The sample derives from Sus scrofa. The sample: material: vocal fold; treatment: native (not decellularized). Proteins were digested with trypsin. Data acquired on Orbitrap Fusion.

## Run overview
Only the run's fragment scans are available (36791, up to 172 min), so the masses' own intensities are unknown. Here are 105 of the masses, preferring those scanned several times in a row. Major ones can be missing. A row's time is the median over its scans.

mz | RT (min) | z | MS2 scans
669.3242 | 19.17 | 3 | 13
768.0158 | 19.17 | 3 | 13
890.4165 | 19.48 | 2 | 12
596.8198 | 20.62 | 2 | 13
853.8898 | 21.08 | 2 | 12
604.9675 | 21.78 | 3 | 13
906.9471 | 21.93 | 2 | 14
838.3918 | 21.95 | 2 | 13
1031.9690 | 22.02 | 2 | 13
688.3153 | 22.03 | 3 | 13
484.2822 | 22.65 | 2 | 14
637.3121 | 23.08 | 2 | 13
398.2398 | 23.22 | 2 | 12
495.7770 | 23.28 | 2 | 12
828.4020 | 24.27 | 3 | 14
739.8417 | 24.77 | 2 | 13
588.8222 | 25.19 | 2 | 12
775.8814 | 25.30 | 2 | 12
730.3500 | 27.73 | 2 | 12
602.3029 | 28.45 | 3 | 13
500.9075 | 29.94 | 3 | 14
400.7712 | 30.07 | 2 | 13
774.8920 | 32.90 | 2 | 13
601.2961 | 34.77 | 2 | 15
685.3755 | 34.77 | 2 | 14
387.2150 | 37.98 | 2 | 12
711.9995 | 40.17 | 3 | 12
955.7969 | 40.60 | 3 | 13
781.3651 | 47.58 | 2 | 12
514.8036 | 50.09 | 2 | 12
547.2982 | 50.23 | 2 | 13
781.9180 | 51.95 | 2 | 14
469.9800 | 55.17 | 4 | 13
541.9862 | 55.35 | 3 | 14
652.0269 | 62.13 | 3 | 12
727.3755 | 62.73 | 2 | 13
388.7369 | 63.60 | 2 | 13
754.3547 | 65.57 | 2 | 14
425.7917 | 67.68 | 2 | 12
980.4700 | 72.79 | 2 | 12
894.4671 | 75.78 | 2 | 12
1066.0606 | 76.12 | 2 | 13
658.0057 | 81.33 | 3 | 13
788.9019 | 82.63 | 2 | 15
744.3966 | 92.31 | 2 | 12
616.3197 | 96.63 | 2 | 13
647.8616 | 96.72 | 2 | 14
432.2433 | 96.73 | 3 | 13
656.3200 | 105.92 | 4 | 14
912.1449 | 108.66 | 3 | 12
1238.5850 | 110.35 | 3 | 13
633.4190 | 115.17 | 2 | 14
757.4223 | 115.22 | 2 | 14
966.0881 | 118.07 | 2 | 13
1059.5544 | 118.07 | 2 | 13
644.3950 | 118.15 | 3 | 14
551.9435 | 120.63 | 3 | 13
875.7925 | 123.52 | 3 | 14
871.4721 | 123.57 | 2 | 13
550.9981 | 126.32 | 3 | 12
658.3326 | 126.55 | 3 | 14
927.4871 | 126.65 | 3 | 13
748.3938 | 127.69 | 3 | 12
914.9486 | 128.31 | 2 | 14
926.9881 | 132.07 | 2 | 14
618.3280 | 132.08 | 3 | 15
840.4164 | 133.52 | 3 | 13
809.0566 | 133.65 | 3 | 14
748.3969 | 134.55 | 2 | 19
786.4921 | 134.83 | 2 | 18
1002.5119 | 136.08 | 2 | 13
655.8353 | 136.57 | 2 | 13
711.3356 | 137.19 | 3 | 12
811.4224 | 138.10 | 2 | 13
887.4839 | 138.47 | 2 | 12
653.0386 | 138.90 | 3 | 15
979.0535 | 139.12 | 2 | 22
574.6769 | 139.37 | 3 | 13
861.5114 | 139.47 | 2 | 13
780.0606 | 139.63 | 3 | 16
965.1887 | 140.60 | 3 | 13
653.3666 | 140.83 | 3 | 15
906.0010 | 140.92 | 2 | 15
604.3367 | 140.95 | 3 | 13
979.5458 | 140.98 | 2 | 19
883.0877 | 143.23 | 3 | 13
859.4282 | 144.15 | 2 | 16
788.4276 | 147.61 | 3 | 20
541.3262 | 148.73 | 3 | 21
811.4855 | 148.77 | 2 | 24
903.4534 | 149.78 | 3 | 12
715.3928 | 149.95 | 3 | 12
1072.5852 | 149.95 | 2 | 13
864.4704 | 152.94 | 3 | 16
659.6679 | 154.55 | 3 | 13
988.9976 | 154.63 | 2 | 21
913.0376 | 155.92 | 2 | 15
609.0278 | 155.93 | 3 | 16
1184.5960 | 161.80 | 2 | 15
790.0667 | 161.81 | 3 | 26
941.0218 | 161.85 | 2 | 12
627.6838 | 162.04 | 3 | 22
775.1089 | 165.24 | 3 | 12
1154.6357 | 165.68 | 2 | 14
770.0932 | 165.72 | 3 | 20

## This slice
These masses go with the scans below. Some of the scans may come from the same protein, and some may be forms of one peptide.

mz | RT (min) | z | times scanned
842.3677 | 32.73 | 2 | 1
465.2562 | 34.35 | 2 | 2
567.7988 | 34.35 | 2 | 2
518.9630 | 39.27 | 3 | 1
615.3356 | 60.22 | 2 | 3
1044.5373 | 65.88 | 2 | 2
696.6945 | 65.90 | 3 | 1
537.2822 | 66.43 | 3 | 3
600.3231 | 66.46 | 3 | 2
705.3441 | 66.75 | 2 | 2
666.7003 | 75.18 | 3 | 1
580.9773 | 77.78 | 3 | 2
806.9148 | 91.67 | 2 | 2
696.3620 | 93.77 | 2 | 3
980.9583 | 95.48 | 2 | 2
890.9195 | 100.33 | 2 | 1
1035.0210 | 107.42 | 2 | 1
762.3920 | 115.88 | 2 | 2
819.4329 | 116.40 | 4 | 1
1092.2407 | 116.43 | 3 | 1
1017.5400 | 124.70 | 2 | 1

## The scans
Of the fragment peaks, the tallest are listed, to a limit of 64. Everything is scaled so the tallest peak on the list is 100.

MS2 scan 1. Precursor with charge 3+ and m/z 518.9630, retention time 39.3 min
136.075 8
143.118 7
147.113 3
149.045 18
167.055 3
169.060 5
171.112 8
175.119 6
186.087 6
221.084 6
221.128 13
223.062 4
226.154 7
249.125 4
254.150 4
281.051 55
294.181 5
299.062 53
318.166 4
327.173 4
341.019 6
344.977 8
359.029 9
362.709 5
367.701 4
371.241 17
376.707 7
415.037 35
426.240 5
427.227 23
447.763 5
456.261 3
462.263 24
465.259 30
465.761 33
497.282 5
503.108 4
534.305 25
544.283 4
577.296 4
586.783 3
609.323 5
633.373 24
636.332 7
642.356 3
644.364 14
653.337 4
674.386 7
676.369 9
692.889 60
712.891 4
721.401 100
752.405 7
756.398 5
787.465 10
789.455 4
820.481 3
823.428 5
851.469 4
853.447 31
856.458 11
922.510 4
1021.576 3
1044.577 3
Ions assigned: [(175.119, "y1"), (371.241, "y3"), (534.305, "y4"), (633.373, "y5"), (1044.577, "y9"), (644.364, "y11^2"), (692.889, "y12^2"), (462.263, "y12^3"), (721.401, "y13^2"), (171.112, "b2"), (922.510, "b9"), (1021.576, "b10"), (465.259, "y8-H2O^2"), (465.761, "y8-NH3^2"), (712.891, "y13-NH3^2"), (143.118, "a2"), (653.337, "internal PSRPQS"), (136.075, "Y immonium")]
Best candidate: LGPSRPQSVVYPVR
Conf.: 0.99
Protein: Basement membrane-specific heparan sulfate proteoglycan core protein (A0A481BCW8)

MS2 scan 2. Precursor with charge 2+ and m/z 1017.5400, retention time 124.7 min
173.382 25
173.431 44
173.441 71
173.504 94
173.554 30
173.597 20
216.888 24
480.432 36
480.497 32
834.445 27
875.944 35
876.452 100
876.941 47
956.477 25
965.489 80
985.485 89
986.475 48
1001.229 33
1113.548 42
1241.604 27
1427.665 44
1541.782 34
Ions assigned: [(985.485, "y7"), (1113.548, "y8"), (1241.604, "y9"), (1427.665, "y11"), (875.944, "y14^2")]
Best candidate: AVLPLLDAQQPC(+58.01)YLLYR
Conf.: 0.90
Protein: Twinfilin actin binding protein 2 (TWF2, A0A5G2Q7I8)

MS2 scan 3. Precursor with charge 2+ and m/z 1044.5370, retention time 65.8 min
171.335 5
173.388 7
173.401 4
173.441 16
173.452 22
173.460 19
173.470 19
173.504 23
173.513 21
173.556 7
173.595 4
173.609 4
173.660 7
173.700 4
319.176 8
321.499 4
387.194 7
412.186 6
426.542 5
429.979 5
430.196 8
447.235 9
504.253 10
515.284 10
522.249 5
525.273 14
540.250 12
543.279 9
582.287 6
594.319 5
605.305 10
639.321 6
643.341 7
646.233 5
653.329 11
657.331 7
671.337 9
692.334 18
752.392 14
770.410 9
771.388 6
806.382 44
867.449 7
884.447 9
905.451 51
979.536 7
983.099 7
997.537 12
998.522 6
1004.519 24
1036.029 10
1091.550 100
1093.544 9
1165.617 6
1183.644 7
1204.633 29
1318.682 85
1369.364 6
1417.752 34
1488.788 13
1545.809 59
Ions assigned: [(319.176, "y3"), (447.235, "y5"), (504.253, "y6"), (605.305, "y7"), (692.334, "y8"), (806.382, "y9"), (905.451, "y10"), (1004.519, "y11"), (1091.550, "y12"), (1204.633, "y13"), (1318.682, "y14"), (1417.752, "y15"), (1488.788, "y16"), (1545.809, "y17"), (387.194, "b4"), (543.279, "b6"), (671.337, "b8"), (770.410, "b9"), (884.447, "b10"), (997.537, "b11"), (1183.644, "b13"), (525.273, "b6-H2O"), (582.287, "b7-H2O"), (653.329, "b8-H2O"), (752.392, "b9-H2O"), (979.536, "b11-H2O"), (1165.617, "b13-H2O"), (515.284, "a6"), (643.341, "a8"), (1036.029, "p-NH3^2")]
Best candidate: LTGDGVGAVNISVVNSTGGAGSR
Conf.: 0.99
Protein: Keratin, type II cytoskeletal 7 (A0A4X1WC36) (or a close relative)

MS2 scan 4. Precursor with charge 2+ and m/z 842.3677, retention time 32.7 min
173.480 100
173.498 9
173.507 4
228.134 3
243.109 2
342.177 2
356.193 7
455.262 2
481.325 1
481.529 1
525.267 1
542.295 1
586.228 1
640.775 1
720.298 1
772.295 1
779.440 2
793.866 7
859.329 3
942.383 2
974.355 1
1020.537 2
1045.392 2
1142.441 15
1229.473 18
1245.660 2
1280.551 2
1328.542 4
Ions assigned: [(586.228, "y4"), (772.295, "y6"), (859.329, "y7"), (974.355, "y8"), (1045.392, "y9"), (1142.441, "y10"), (1229.473, "y11"), (1328.542, "y12"), (228.134, "b2"), (356.193, "b3"), (455.262, "b4"), (542.295, "b5"), (720.298, "y13-NH3^2"), (525.267, "b5-NH3"), (342.177, "internal NQV")]
Best candidate: LNQVSPADSGEYSC(+58.01)R
Conf.: 0.99
Protein: Basement membrane-specific heparan sulfate proteoglycan core protein (A0A481BCW8)

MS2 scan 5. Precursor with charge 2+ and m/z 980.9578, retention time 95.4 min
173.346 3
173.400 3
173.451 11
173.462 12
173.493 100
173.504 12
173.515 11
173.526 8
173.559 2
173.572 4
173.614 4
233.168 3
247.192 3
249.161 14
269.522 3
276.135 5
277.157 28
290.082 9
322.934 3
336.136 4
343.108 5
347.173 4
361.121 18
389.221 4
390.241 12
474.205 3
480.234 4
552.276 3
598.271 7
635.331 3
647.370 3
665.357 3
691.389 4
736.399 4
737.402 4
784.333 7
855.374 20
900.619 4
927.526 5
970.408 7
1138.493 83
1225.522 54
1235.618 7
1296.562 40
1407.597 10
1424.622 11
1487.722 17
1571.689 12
Ions assigned: [(336.136, "y2"), (598.271, "y4"), (784.333, "y6"), (855.374, "y7"), (970.408, "y8"), (1138.493, "y10"), (1225.522, "y11"), (1296.562, "y12"), (1424.622, "y13"), (1571.689, "y14"), (277.157, "b2"), (390.241, "b3"), (1407.597, "y13-NH3"), (249.161, "a2"), (276.135, "internal FQ"), (347.173, "internal FQA"), (389.221, "internal IFQ")]
Best candidate: LYIFQASPADAGEYVC(+58.01)R
Conf.: 0.99
Protein: Basement membrane-specific heparan sulfate proteoglycan core protein (A0A481BCW8)

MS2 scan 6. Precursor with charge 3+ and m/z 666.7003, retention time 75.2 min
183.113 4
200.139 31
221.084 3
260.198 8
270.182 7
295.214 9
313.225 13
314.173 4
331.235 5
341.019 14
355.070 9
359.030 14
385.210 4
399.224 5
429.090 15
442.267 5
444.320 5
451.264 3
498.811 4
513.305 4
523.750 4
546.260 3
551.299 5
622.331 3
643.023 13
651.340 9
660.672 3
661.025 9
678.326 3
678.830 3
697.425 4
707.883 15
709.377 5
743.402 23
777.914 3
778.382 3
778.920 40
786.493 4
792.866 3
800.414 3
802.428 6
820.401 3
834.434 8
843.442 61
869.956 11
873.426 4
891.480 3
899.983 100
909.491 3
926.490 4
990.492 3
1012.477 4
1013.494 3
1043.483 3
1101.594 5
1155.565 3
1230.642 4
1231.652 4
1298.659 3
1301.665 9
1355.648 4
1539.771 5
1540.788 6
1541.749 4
Ions assigned: [(260.198, "y2"), (331.235, "y3"), (444.320, "y4"), (786.493, "y7"), (451.264, "y8^2"), (1101.594, "y10"), (551.299, "y10^2"), (1230.642, "y11"), (1301.665, "y12"), (651.340, "y12^2"), (707.883, "y13^2"), (743.402, "y14^2"), (778.920, "y15^2"), (843.442, "y16^2"), (899.983, "y17^2"), (643.023, "y18^3"), (200.139, "b2"), (313.225, "b3"), (442.267, "b4"), (513.305, "b5"), (697.425, "b7"), (834.434, "b16^2"), (869.956, "b17^2"), (926.490, "b18^2"), (183.113, "b2-NH3"), (295.214, "b3-H2O"), (661.025, "p-NH3^3"), (314.173, "internal LEA"), (385.210, "internal LEAA"), (1231.652, "y11 isotope")]
Best candidate: AKLEAAIAEAEDRGELALK
Conf.: 0.99
Protein: Keratin, type II cytoskeletal 7 (A0A4X1WC36) (or a close relative)

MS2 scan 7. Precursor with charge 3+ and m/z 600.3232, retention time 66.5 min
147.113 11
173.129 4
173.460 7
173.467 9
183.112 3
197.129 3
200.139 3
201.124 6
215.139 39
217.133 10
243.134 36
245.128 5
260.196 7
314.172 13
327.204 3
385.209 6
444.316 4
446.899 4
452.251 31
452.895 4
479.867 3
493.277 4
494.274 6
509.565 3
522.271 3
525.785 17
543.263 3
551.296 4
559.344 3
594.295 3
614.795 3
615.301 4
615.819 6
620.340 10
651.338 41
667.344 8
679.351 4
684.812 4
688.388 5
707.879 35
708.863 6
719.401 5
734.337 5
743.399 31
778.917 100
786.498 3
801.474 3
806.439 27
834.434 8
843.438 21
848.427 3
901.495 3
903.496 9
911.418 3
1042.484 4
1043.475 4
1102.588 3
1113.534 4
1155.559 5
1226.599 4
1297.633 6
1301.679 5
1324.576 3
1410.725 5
Compared with scan 6, the neutral mass is about 199.13 Da lighter. Shared peaks include scan 6's y4, y10^2, y12, y12^2, y13^2, y14^2, y15^2 and y16^2. Moved by the same mass: scan 6's b4 to 243.134 (b2 here), b5 to 314.172 (b3 here).
Ions assigned: [(147.113, "y1"), (260.196, "y2"), (444.316, "y4"), (551.296, "y10^2"), (615.819, "y11^2"), (1301.679, "y12"), (651.338, "y12^2"), (707.879, "y13^2"), (743.399, "y14^2"), (778.917, "y15^2"), (843.438, "y16^2"), (243.134, "b2"), (314.172, "b3"), (385.209, "b4"), (1226.599, "b12"), (834.434, "y16-H2O^2"), (215.139, "a2"), (327.204, "internal AAIA")]
Best candidate: LEAAIAEAEDRGELALK
Conf.: 0.99
Protein: Keratin, type II cytoskeletal 7 (A0A4X1WC36) (or a close relative)

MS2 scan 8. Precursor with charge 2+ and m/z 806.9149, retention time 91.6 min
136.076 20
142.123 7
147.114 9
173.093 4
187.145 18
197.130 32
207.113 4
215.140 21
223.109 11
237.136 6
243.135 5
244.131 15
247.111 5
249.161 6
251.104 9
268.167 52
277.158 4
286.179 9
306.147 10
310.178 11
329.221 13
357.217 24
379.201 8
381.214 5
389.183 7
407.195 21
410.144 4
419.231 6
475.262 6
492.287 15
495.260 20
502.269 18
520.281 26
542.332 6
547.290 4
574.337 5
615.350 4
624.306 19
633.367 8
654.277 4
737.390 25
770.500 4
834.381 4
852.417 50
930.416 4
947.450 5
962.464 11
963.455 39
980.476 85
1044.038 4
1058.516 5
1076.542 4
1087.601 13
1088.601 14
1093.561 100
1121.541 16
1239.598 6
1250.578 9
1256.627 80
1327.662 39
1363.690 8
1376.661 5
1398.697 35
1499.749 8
Ions assigned: [(147.114, "y1"), (310.178, "y2"), (381.214, "y3"), (495.260, "y4"), (624.306, "y5"), (737.390, "y6"), (852.417, "y7"), (980.476, "y8"), (1093.561, "y9"), (547.290, "y9^2"), (1256.627, "y10"), (1327.662, "y11"), (1398.697, "y12"), (1499.749, "y13"), (215.140, "b2"), (286.179, "b3"), (357.217, "b4"), (520.281, "b5"), (633.367, "b6"), (962.464, "y8-H2O"), (963.455, "y8-NH3"), (1076.542, "y9-NH3"), (1239.598, "y10-NH3"), (197.130, "b2-H2O"), (268.167, "b3-H2O"), (502.269, "b5-H2O"), (615.350, "b6-H2O"), (187.145, "a2"), (329.221, "a4"), (492.287, "a5"), (173.093, "internal TA"), (243.135, "internal IE"), (244.131, "internal TAA"), (249.161, "internal YL-CO"), (277.158, "internal YL"), (306.147, "internal AAY"), (407.195, "internal TAAY"), (419.231, "internal AAYL"), (136.076, "Y immonium")]
Best candidate: ITAAYLQDIENAYK
Conf.: 0.99
Protein: NADH dehydrogenase [ubiquinone] 1 alpha subcomplex subunit 10, mitochondrial (A0A8D0N428)

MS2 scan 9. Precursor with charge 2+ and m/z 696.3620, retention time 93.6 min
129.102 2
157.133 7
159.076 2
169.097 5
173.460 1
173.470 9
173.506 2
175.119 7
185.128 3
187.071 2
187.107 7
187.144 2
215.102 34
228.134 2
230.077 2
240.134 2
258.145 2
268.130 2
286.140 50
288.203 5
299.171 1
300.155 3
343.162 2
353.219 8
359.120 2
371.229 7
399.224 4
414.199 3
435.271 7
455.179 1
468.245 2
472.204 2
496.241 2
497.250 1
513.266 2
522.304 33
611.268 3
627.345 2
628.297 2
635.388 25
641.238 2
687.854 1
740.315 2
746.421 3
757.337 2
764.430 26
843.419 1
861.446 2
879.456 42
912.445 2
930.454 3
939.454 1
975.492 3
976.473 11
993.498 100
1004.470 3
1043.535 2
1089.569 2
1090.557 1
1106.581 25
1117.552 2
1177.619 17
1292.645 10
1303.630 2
Ions assigned: [(175.119, "y1"), (288.203, "y2"), (435.271, "y3"), (522.304, "y4"), (635.388, "y5"), (764.430, "y6"), (879.456, "y7"), (993.498, "y8"), (497.250, "y8^2"), (1106.581, "y9"), (1177.619, "y10"), (1292.645, "y11"), (215.102, "b2"), (286.140, "b3"), (399.224, "b4"), (513.266, "b5"), (628.297, "b6"), (757.337, "b7"), (746.421, "y6-H2O"), (861.446, "y7-H2O"), (975.492, "y8-H2O"), (976.473, "y8-NH3"), (268.130, "b3-H2O"), (496.241, "b5-NH3"), (611.268, "b6-NH3"), (740.315, "b7-NH3"), (187.107, "a2"), (258.145, "a3"), (371.229, "a4"), (687.854, "p-NH3^2"), (157.133, "internal AL-CO"), (159.076, "internal DA-CO"), (185.128, "internal AL"), (187.071, "internal DA"), (228.134, "internal LN"), (230.077, "internal ND"), (299.171, "internal ALN"), (300.155, "internal DAL"), (343.162, "internal LND"), (359.120, "internal NDE"), (414.199, "internal DALN"), (472.204, "internal LNDE")]
Best candidate: VDALNDEISFLR
Conf.: 0.99
Protein: Keratin, type II cytoskeletal 7 (A0A4X1WC36) (or a close relative)

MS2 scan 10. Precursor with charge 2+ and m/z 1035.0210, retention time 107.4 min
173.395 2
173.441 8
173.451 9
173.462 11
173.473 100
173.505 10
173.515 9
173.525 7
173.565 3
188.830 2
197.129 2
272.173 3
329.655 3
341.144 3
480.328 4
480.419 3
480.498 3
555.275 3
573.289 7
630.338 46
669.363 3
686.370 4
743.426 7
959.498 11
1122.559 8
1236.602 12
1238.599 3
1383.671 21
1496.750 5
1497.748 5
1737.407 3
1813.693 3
Ions assigned: [(272.173, "y2"), (630.338, "y5"), (743.426, "y6"), (959.498, "y8"), (1122.559, "y9"), (1236.602, "y10"), (1383.671, "y11"), (1496.750, "y12"), (573.289, "b5"), (686.370, "b6"), (197.129, "b2-H2O"), (555.275, "b5-H2O"), (1497.748, "y12 isotope")]
Best candidate: LTETQIFNYSEIPNFPR
Conf.: 0.99
Protein: Purine nucleoside phosphorylase (PNP, A0A8D2CDT2)

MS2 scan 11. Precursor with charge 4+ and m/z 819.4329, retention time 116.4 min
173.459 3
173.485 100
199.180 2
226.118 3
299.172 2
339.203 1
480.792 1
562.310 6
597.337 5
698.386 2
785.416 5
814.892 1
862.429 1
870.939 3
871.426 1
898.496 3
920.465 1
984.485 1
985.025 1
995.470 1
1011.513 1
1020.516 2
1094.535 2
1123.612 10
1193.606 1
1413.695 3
Ions assigned: [(597.337, "y5"), (299.172, "y5^2"), (698.386, "y6"), (785.416, "y7"), (898.496, "y8"), (1123.612, "y10"), (562.310, "y10^2"), (870.939, "b17^2"), (920.465, "b18^2"), (984.485, "b19^2"), (862.429, "b17-NH3^2"), (1011.513, "b20-NH3^2"), (339.203, "internal LPQ")]
Best candidate: C(+58.01)TATNAAGTTQSHVLLLVQALPQISTPPEVR
Conf.: 0.90
Protein: Basement membrane-specific heparan sulfate proteoglycan core protein (A0A481BCW8)

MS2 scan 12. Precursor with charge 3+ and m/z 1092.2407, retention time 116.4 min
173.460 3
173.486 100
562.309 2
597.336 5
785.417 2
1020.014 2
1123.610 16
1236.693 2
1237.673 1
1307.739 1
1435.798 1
Same neutral mass as scan 11, at another charge and at about the same time. The peaks in common include that scan's y5, y7, y10 and y10^2.
Ions assigned: [(597.336, "y5"), (785.417, "y7"), (1123.610, "y10"), (562.309, "y10^2"), (1236.693, "y11"), (1307.739, "y12"), (1435.798, "y13"), (1020.014, "b20^2")]
Best candidate: C(+58.01)TATNAAGTTQSHVLLLVQALPQISTPPEVR
Conf.: 0.60
Protein: Basement membrane-specific heparan sulfate proteoglycan core protein (A0A481BCW8), if the peptide is right

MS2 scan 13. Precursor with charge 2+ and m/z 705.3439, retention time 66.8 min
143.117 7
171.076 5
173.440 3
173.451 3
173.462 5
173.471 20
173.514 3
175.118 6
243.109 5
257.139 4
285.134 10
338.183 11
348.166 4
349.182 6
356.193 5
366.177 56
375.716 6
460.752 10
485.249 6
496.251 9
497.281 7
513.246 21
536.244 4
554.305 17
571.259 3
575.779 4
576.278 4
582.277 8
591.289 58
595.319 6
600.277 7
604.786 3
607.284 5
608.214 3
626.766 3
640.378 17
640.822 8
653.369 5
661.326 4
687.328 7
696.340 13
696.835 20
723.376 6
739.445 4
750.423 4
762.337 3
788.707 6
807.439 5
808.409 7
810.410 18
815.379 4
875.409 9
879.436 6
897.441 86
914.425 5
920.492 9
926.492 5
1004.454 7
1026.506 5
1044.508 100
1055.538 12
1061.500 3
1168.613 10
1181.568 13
Ions assigned: [(175.118, "y1"), (349.182, "y3"), (496.251, "y4"), (595.319, "y5"), (723.376, "y6"), (810.410, "y7"), (897.441, "y8"), (1044.508, "y9"), (1181.568, "y10"), (591.289, "y10^2"), (640.822, "y11^2"), (366.177, "b3"), (513.246, "b4"), (600.277, "b5"), (1061.500, "b9"), (879.436, "y8-H2O"), (1026.506, "y9-H2O"), (348.166, "b3-H2O"), (338.183, "a3"), (485.249, "a4"), (696.340, "p-H2O^2"), (696.835, "p-NH3^2"), (257.139, "internal HF-CO"), (285.134, "internal HF")]
Best candidate: (+42.01)-SVHFSSQVFSSR
Conf.: 0.99
Protein: Keratin, type II cytoskeletal 7 (A0A4X1WC36) (or a close relative)

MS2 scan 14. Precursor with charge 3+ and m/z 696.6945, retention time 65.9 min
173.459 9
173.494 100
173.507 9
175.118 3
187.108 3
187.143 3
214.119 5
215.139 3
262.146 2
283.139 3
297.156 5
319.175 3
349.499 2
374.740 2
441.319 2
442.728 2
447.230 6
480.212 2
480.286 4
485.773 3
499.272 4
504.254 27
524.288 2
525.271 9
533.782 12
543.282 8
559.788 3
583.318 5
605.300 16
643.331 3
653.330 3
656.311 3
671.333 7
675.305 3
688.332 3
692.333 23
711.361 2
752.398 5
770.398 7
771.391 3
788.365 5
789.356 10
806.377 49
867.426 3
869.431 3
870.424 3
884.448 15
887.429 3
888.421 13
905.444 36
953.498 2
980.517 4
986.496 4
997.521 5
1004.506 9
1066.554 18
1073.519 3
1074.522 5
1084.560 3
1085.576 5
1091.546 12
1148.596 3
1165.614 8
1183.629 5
Same neutral mass as scan 3, in a different charge state and at about the same time. Recurring here: scan 3's y5, y6, y7, y8, y9, y10, y11 and y12.
Ions assigned: [(175.118, "y1"), (262.146, "y2"), (319.175, "y3"), (447.230, "y5"), (504.254, "y6"), (605.300, "y7"), (692.333, "y8"), (806.377, "y9"), (905.444, "y10"), (1004.506, "y11"), (1091.546, "y12"), (215.139, "b2"), (543.282, "b6"), (671.333, "b8"), (770.398, "b9"), (884.448, "b10"), (997.521, "b11"), (1084.560, "b12"), (1183.629, "b13"), (675.305, "y8-NH3"), (788.365, "y9-H2O"), (789.356, "y9-NH3"), (887.429, "y10-H2O"), (888.421, "y10-NH3"), (986.496, "y11-H2O"), (1073.519, "y12-H2O"), (1074.522, "y12-NH3"), (525.271, "b6-H2O"), (653.330, "b8-H2O"), (752.398, "b9-H2O"), (867.426, "b10-NH3"), (980.517, "b11-NH3"), (1066.554, "b12-H2O"), (1165.614, "b13-H2O"), (187.143, "a2"), (187.108, "internal SV"), (214.119, "internal VN")]
Best candidate: LTGDGVGAVNISVVNSTGGAGSR
Conf.: 0.99
Protein: Keratin, type II cytoskeletal 7 (A0A4X1WC36) (or a close relative)

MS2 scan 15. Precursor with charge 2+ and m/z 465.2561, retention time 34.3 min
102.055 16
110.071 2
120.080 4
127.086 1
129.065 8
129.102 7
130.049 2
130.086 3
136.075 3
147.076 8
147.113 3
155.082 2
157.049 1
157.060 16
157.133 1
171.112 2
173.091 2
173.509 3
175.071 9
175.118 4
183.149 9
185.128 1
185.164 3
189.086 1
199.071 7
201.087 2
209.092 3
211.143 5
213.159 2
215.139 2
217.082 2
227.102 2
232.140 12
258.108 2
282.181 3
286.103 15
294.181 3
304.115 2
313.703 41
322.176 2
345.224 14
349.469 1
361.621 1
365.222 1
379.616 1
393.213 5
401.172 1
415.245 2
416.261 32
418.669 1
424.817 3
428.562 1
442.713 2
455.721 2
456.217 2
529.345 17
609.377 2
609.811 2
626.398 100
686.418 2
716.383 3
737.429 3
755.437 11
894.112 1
Ions assigned: [(175.118, "y1"), (232.140, "y2"), (345.224, "y3"), (416.261, "y4"), (529.345, "y5"), (626.398, "y6"), (313.703, "y6^2"), (755.437, "y7"), (175.071, "b2"), (304.115, "b3"), (609.377, "y6-NH3"), (737.429, "y7-H2O"), (157.060, "b2-H2O"), (286.103, "b3-H2O"), (147.076, "a2"), (157.133, "internal LA-CO"), (171.112, "internal LG"), (183.149, "internal PL-CO"), (185.128, "internal LA"), (189.086, "internal SE-CO"), (199.071, "internal SE-H2O"), (209.092, "internal EP-H2O"), (211.143, "internal PL"), (217.082, "internal SE"), (227.102, "internal EP"), (282.181, "internal PLA"), (102.055, "E immonium")]
Best candidate: SSEPLALGR
Conf.: 0.99
Protein: Basement membrane-specific heparan sulfate proteoglycan core protein (A0A481BCW8)

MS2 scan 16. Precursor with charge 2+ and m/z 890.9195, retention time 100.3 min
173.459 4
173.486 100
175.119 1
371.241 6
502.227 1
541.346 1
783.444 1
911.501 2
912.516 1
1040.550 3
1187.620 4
Ions assigned: [(175.119, "y1"), (371.241, "y3"), (541.346, "y5"), (783.444, "y7"), (911.501, "y8"), (1040.550, "y9"), (1187.620, "y10")]
Best candidate: DAFC(+58.01)VFEQNQGLPVR
Conf.: 0.99
Protein: Amine oxidase (A0A480TJ91)

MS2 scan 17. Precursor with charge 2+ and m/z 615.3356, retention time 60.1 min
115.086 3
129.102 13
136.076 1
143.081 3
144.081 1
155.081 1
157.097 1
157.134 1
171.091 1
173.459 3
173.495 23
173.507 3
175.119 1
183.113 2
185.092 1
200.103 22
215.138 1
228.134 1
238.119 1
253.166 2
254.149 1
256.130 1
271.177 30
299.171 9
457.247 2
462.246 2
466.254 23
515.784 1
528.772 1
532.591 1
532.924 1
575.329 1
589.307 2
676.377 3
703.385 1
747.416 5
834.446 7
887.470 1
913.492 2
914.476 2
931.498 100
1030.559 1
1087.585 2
Ions assigned: [(175.119, "y1"), (462.246, "y3"), (575.329, "y4"), (676.377, "y5"), (747.416, "y6"), (834.446, "y7"), (931.498, "y8"), (466.254, "y8^2"), (1030.559, "y9"), (515.784, "y9^2"), (1087.585, "y10"), (143.081, "b2"), (200.103, "b3"), (299.171, "b4"), (913.492, "y8-H2O"), (914.476, "y8-NH3"), (457.247, "y8-H2O^2"), (115.086, "a2"), (271.177, "a4"), (129.102, "internal GV-CO"), (157.097, "internal GV"), (185.092, "internal PS"), (215.138, "internal TI"), (228.134, "internal AGV"), (238.119, "internal PSA-H2O"), (254.149, "internal GVP"), (256.130, "internal PSA")]
Best candidate: AAGVPSATITWR
Conf.: 0.99
Protein: Basement membrane-specific heparan sulfate proteoglycan core protein (A0A481BCW8)

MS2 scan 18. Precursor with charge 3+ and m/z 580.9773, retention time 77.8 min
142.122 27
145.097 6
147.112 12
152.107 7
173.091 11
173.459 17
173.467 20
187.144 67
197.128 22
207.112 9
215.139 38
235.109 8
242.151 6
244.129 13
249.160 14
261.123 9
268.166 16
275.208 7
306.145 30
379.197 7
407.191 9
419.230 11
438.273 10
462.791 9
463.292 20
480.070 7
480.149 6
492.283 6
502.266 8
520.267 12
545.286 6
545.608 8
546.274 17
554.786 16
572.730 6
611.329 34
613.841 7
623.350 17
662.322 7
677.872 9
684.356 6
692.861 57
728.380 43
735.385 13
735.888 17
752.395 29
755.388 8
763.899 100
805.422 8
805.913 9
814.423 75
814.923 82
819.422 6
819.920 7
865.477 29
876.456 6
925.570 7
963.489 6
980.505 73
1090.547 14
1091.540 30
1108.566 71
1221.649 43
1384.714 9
Compared with scan 8, the neutral mass is about 128.09 Da heavier. Shared peaks include scan 8's b2 and y1. Shifted by that mass: scan 8's y2 to 438.273 (y3 here), y4 to 623.350 (y5 here), y5 to 752.395 (y6 here), y6 to 865.477 (y7 here), y7 to 980.505 (y8 here).
Ions assigned: [(147.112, "y1"), (275.208, "y2"), (438.273, "y3"), (623.350, "y5"), (752.395, "y6"), (865.477, "y7"), (980.505, "y8"), (1108.566, "y9"), (554.786, "y9^2"), (1221.649, "y10"), (611.329, "y10^2"), (1384.714, "y11"), (692.861, "y11^2"), (728.380, "y12^2"), (763.899, "y13^2"), (814.423, "y14^2"), (215.139, "b2"), (876.456, "b8"), (492.283, "y4-NH3"), (963.489, "y8-NH3"), (1090.547, "y9-H2O"), (1091.540, "y9-NH3"), (546.274, "y9-NH3^2"), (684.356, "y11-NH3^2"), (755.388, "y13-NH3^2"), (805.422, "y14-H2O^2"), (805.913, "y14-NH3^2"), (197.128, "b2-H2O"), (268.166, "b3-H2O"), (502.266, "b5-H2O"), (187.144, "a2"), (145.097, "internal TA-CO"), (173.091, "internal TA"), (207.112, "internal AY-CO"), (235.109, "internal AY"), (242.151, "internal LQ"), (244.129, "internal TAA"), (306.145, "internal AAY"), (407.191, "internal TAAY"), (419.230, "internal AAYL"), (814.923, "y14^2 isotope")]
Best candidate: ITAAYLQDIENAYKK
Conf.: 0.99
Protein: NADH dehydrogenase [ubiquinone] 1 alpha subcomplex subunit 10, mitochondrial (A0A8D0N428)

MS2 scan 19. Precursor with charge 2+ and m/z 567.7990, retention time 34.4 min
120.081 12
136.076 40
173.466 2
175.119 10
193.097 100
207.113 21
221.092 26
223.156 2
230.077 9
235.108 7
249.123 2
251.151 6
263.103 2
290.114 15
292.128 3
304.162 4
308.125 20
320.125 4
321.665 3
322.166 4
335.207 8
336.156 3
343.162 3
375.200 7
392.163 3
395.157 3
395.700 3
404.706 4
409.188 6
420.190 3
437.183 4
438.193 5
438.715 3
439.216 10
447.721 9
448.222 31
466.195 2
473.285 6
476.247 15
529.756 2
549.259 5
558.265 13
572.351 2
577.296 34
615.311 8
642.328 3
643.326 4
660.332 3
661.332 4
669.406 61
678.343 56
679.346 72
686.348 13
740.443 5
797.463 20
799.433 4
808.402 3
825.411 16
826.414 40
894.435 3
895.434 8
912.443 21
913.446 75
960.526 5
Ions assigned: [(175.119, "y1"), (473.285, "y5"), (572.351, "y6"), (669.406, "y7"), (335.207, "y7^2"), (740.443, "y8"), (797.463, "y9"), (960.526, "y10"), (395.157, "b4"), (466.195, "b5"), (320.125, "b3-H2O"), (136.076, "Y immonium")]
Best candidate: SSYGAPVGAGIR
Conf.: 0.99
Protein: Keratin, type II cytoskeletal 7 (A0A4X1WC36) (or a close relative)
Probably co-isolated: GYSFTTTAER/2 at m/z 566.77, with b2 221.092, y2 304.162, b3 308.125, y3 375.200, y4 476.247, y5 577.296, y6 678.343, y7 825.411, y8 912.443

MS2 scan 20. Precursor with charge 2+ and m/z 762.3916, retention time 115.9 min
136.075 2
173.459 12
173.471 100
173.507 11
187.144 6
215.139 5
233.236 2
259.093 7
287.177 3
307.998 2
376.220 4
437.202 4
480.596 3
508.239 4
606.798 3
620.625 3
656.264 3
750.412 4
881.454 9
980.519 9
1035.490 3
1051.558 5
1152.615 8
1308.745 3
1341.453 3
Ions assigned: [(376.220, "y3"), (750.412, "y6"), (881.454, "y7"), (980.519, "y8"), (1051.558, "y9"), (1152.615, "y10"), (259.093, "b2"), (1035.490, "b9")]
Best candidate: EELTAVMNFLTQK
Conf.: 0.99
Protein: Amine oxidase (A0A480TJ91)

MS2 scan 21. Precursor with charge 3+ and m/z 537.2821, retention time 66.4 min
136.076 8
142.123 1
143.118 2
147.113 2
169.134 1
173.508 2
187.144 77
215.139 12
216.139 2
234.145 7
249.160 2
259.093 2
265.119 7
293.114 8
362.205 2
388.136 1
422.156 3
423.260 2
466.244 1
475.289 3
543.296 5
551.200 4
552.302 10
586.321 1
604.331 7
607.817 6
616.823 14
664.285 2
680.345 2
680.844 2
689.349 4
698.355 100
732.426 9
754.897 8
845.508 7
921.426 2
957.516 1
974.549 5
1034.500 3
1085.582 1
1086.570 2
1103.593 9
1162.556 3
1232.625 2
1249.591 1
Ions assigned: [(147.113, "y1"), (234.145, "y2"), (362.205, "y3"), (475.289, "y4"), (604.331, "y5"), (732.426, "y6"), (845.508, "y7"), (423.260, "y7^2"), (974.549, "y8"), (1103.593, "y9"), (552.302, "y9^2"), (616.823, "y10^2"), (698.355, "y11^2"), (754.897, "y12^2"), (215.139, "b2"), (586.321, "y5-H2O"), (1085.582, "y9-H2O"), (1086.570, "y9-NH3"), (543.296, "y9-H2O^2"), (607.817, "y10-H2O^2"), (689.349, "y11-H2O^2"), (680.345, "b11-NH3^2"), (187.144, "a2"), (259.093, "internal EE"), (265.119, "internal YE-CO"), (293.114, "internal YE"), (388.136, "internal EEE"), (422.156, "internal YEE"), (551.200, "internal YEEE"), (136.076, "Y immonium"), (680.844, "b11-NH3^2 isotope")]
Best candidate: TLYEEELKELQSK
Conf.: 0.99
Protein: Keratin, type II cytoskeletal 7 (A0A4X1WC36) (or a close relative)

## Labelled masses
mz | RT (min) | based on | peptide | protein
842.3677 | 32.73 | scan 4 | LNQVSPADSGEYSC(+58.01)R | Basement membrane-specific heparan sulfate proteoglycan core protein (A0A481BCW8)
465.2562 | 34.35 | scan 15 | SSEPLALGR | Basement membrane-specific heparan sulfate proteoglycan core protein (A0A481BCW8)
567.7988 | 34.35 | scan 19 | SSYGAPVGAGIR | Keratin, type II cytoskeletal 7 (A0A4X1WC36) (or a close relative)
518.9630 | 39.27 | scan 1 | LGPSRPQSVVYPVR | Basement membrane-specific heparan sulfate proteoglycan core protein (A0A481BCW8)
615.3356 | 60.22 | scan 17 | AAGVPSATITWR | Basement membrane-specific heparan sulfate proteoglycan core protein (A0A481BCW8)
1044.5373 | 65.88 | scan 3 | LTGDGVGAVNISVVNSTGGAGSR | Keratin, type II cytoskeletal 7 (A0A4X1WC36) (or a close relative)
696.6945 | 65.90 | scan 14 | LTGDGVGAVNISVVNSTGGAGSR | Keratin, type II cytoskeletal 7 (A0A4X1WC36) (or a close relative)
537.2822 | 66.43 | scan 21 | TLYEEELKELQSK | Keratin, type II cytoskeletal 7 (A0A4X1WC36) (or a close relative)
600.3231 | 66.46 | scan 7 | LEAAIAEAEDRGELALK | Keratin, type II cytoskeletal 7 (A0A4X1WC36) (or a close relative)
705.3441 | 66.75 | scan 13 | (+42.01)-SVHFSSQVFSSR | Keratin, type II cytoskeletal 7 (A0A4X1WC36) (or a close relative)
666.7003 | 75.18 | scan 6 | AKLEAAIAEAEDRGELALK | Keratin, type II cytoskeletal 7 (A0A4X1WC36) (or a close relative)
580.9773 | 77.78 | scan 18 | ITAAYLQDIENAYKK | NADH dehydrogenase [ubiquinone] 1 alpha subcomplex subunit 10, mitochondrial (A0A8D0N428)
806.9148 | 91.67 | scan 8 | ITAAYLQDIENAYK | NADH dehydrogenase [ubiquinone] 1 alpha subcomplex subunit 10, mitochondrial (A0A8D0N428)
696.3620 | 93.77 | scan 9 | VDALNDEISFLR | Keratin, type II cytoskeletal 7 (A0A4X1WC36) (or a close relative)
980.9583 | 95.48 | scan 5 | LYIFQASPADAGEYVC(+58.01)R | Basement membrane-specific heparan sulfate proteoglycan core protein (A0A481BCW8)
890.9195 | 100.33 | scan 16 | DAFC(+58.01)VFEQNQGLPVR | Amine oxidase (A0A480TJ91)
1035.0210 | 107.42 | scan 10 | LTETQIFNYSEIPNFPR | PNP
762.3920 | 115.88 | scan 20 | EELTAVMNFLTQK | Amine oxidase (A0A480TJ91)
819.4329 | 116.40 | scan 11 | C(+58.01)TATNAAGTTQSHVLLLVQALPQISTPPEVR | Basement membrane-specific heparan sulfate proteoglycan core protein (A0A481BCW8)
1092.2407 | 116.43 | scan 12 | C(+58.01)TATNAAGTTQSHVLLLVQALPQISTPPEVR (uncertain) | Basement membrane-specific heparan sulfate proteoglycan core protein (A0A481BCW8), if the peptide is right
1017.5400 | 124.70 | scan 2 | AVLPLLDAQQPC(+58.01)YLLYR | TWF2

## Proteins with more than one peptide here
- Scans 1, 4, 5, 11, 15 and 17: 6 peptides of Basement membrane-specific heparan sulfate proteoglycan core protein (A0A481BCW8). These scans cover residues 1983-1994, 2310-2326, 2537-2550, 2893-2907, 3567-3597 and 4016-4024 of its 4403 residues. Scan 12 may belong here too.
- Scans 3, 6, 7, 9, 13, 14, 19 and 21: 7 peptides of Keratin, type II cytoskeletal 7 (A0A4X1WC36). These scans cover residues 2-13, 56-67, 218-242, 333-351 and 406-428 of its 468 residues.
- Scans 8 and 18: 2 peptides of NADH dehydrogenase [ubiquinone] 1 alpha subcomplex subunit 10, mitochondrial (A0A8D0N428). These scans cover residues 265-279 of its 391 residues.
- Scans 16 and 20: 2 peptides of Amine oxidase (A0A480TJ91). These scans cover residues 66-78 and 427-441 of its 763 residues.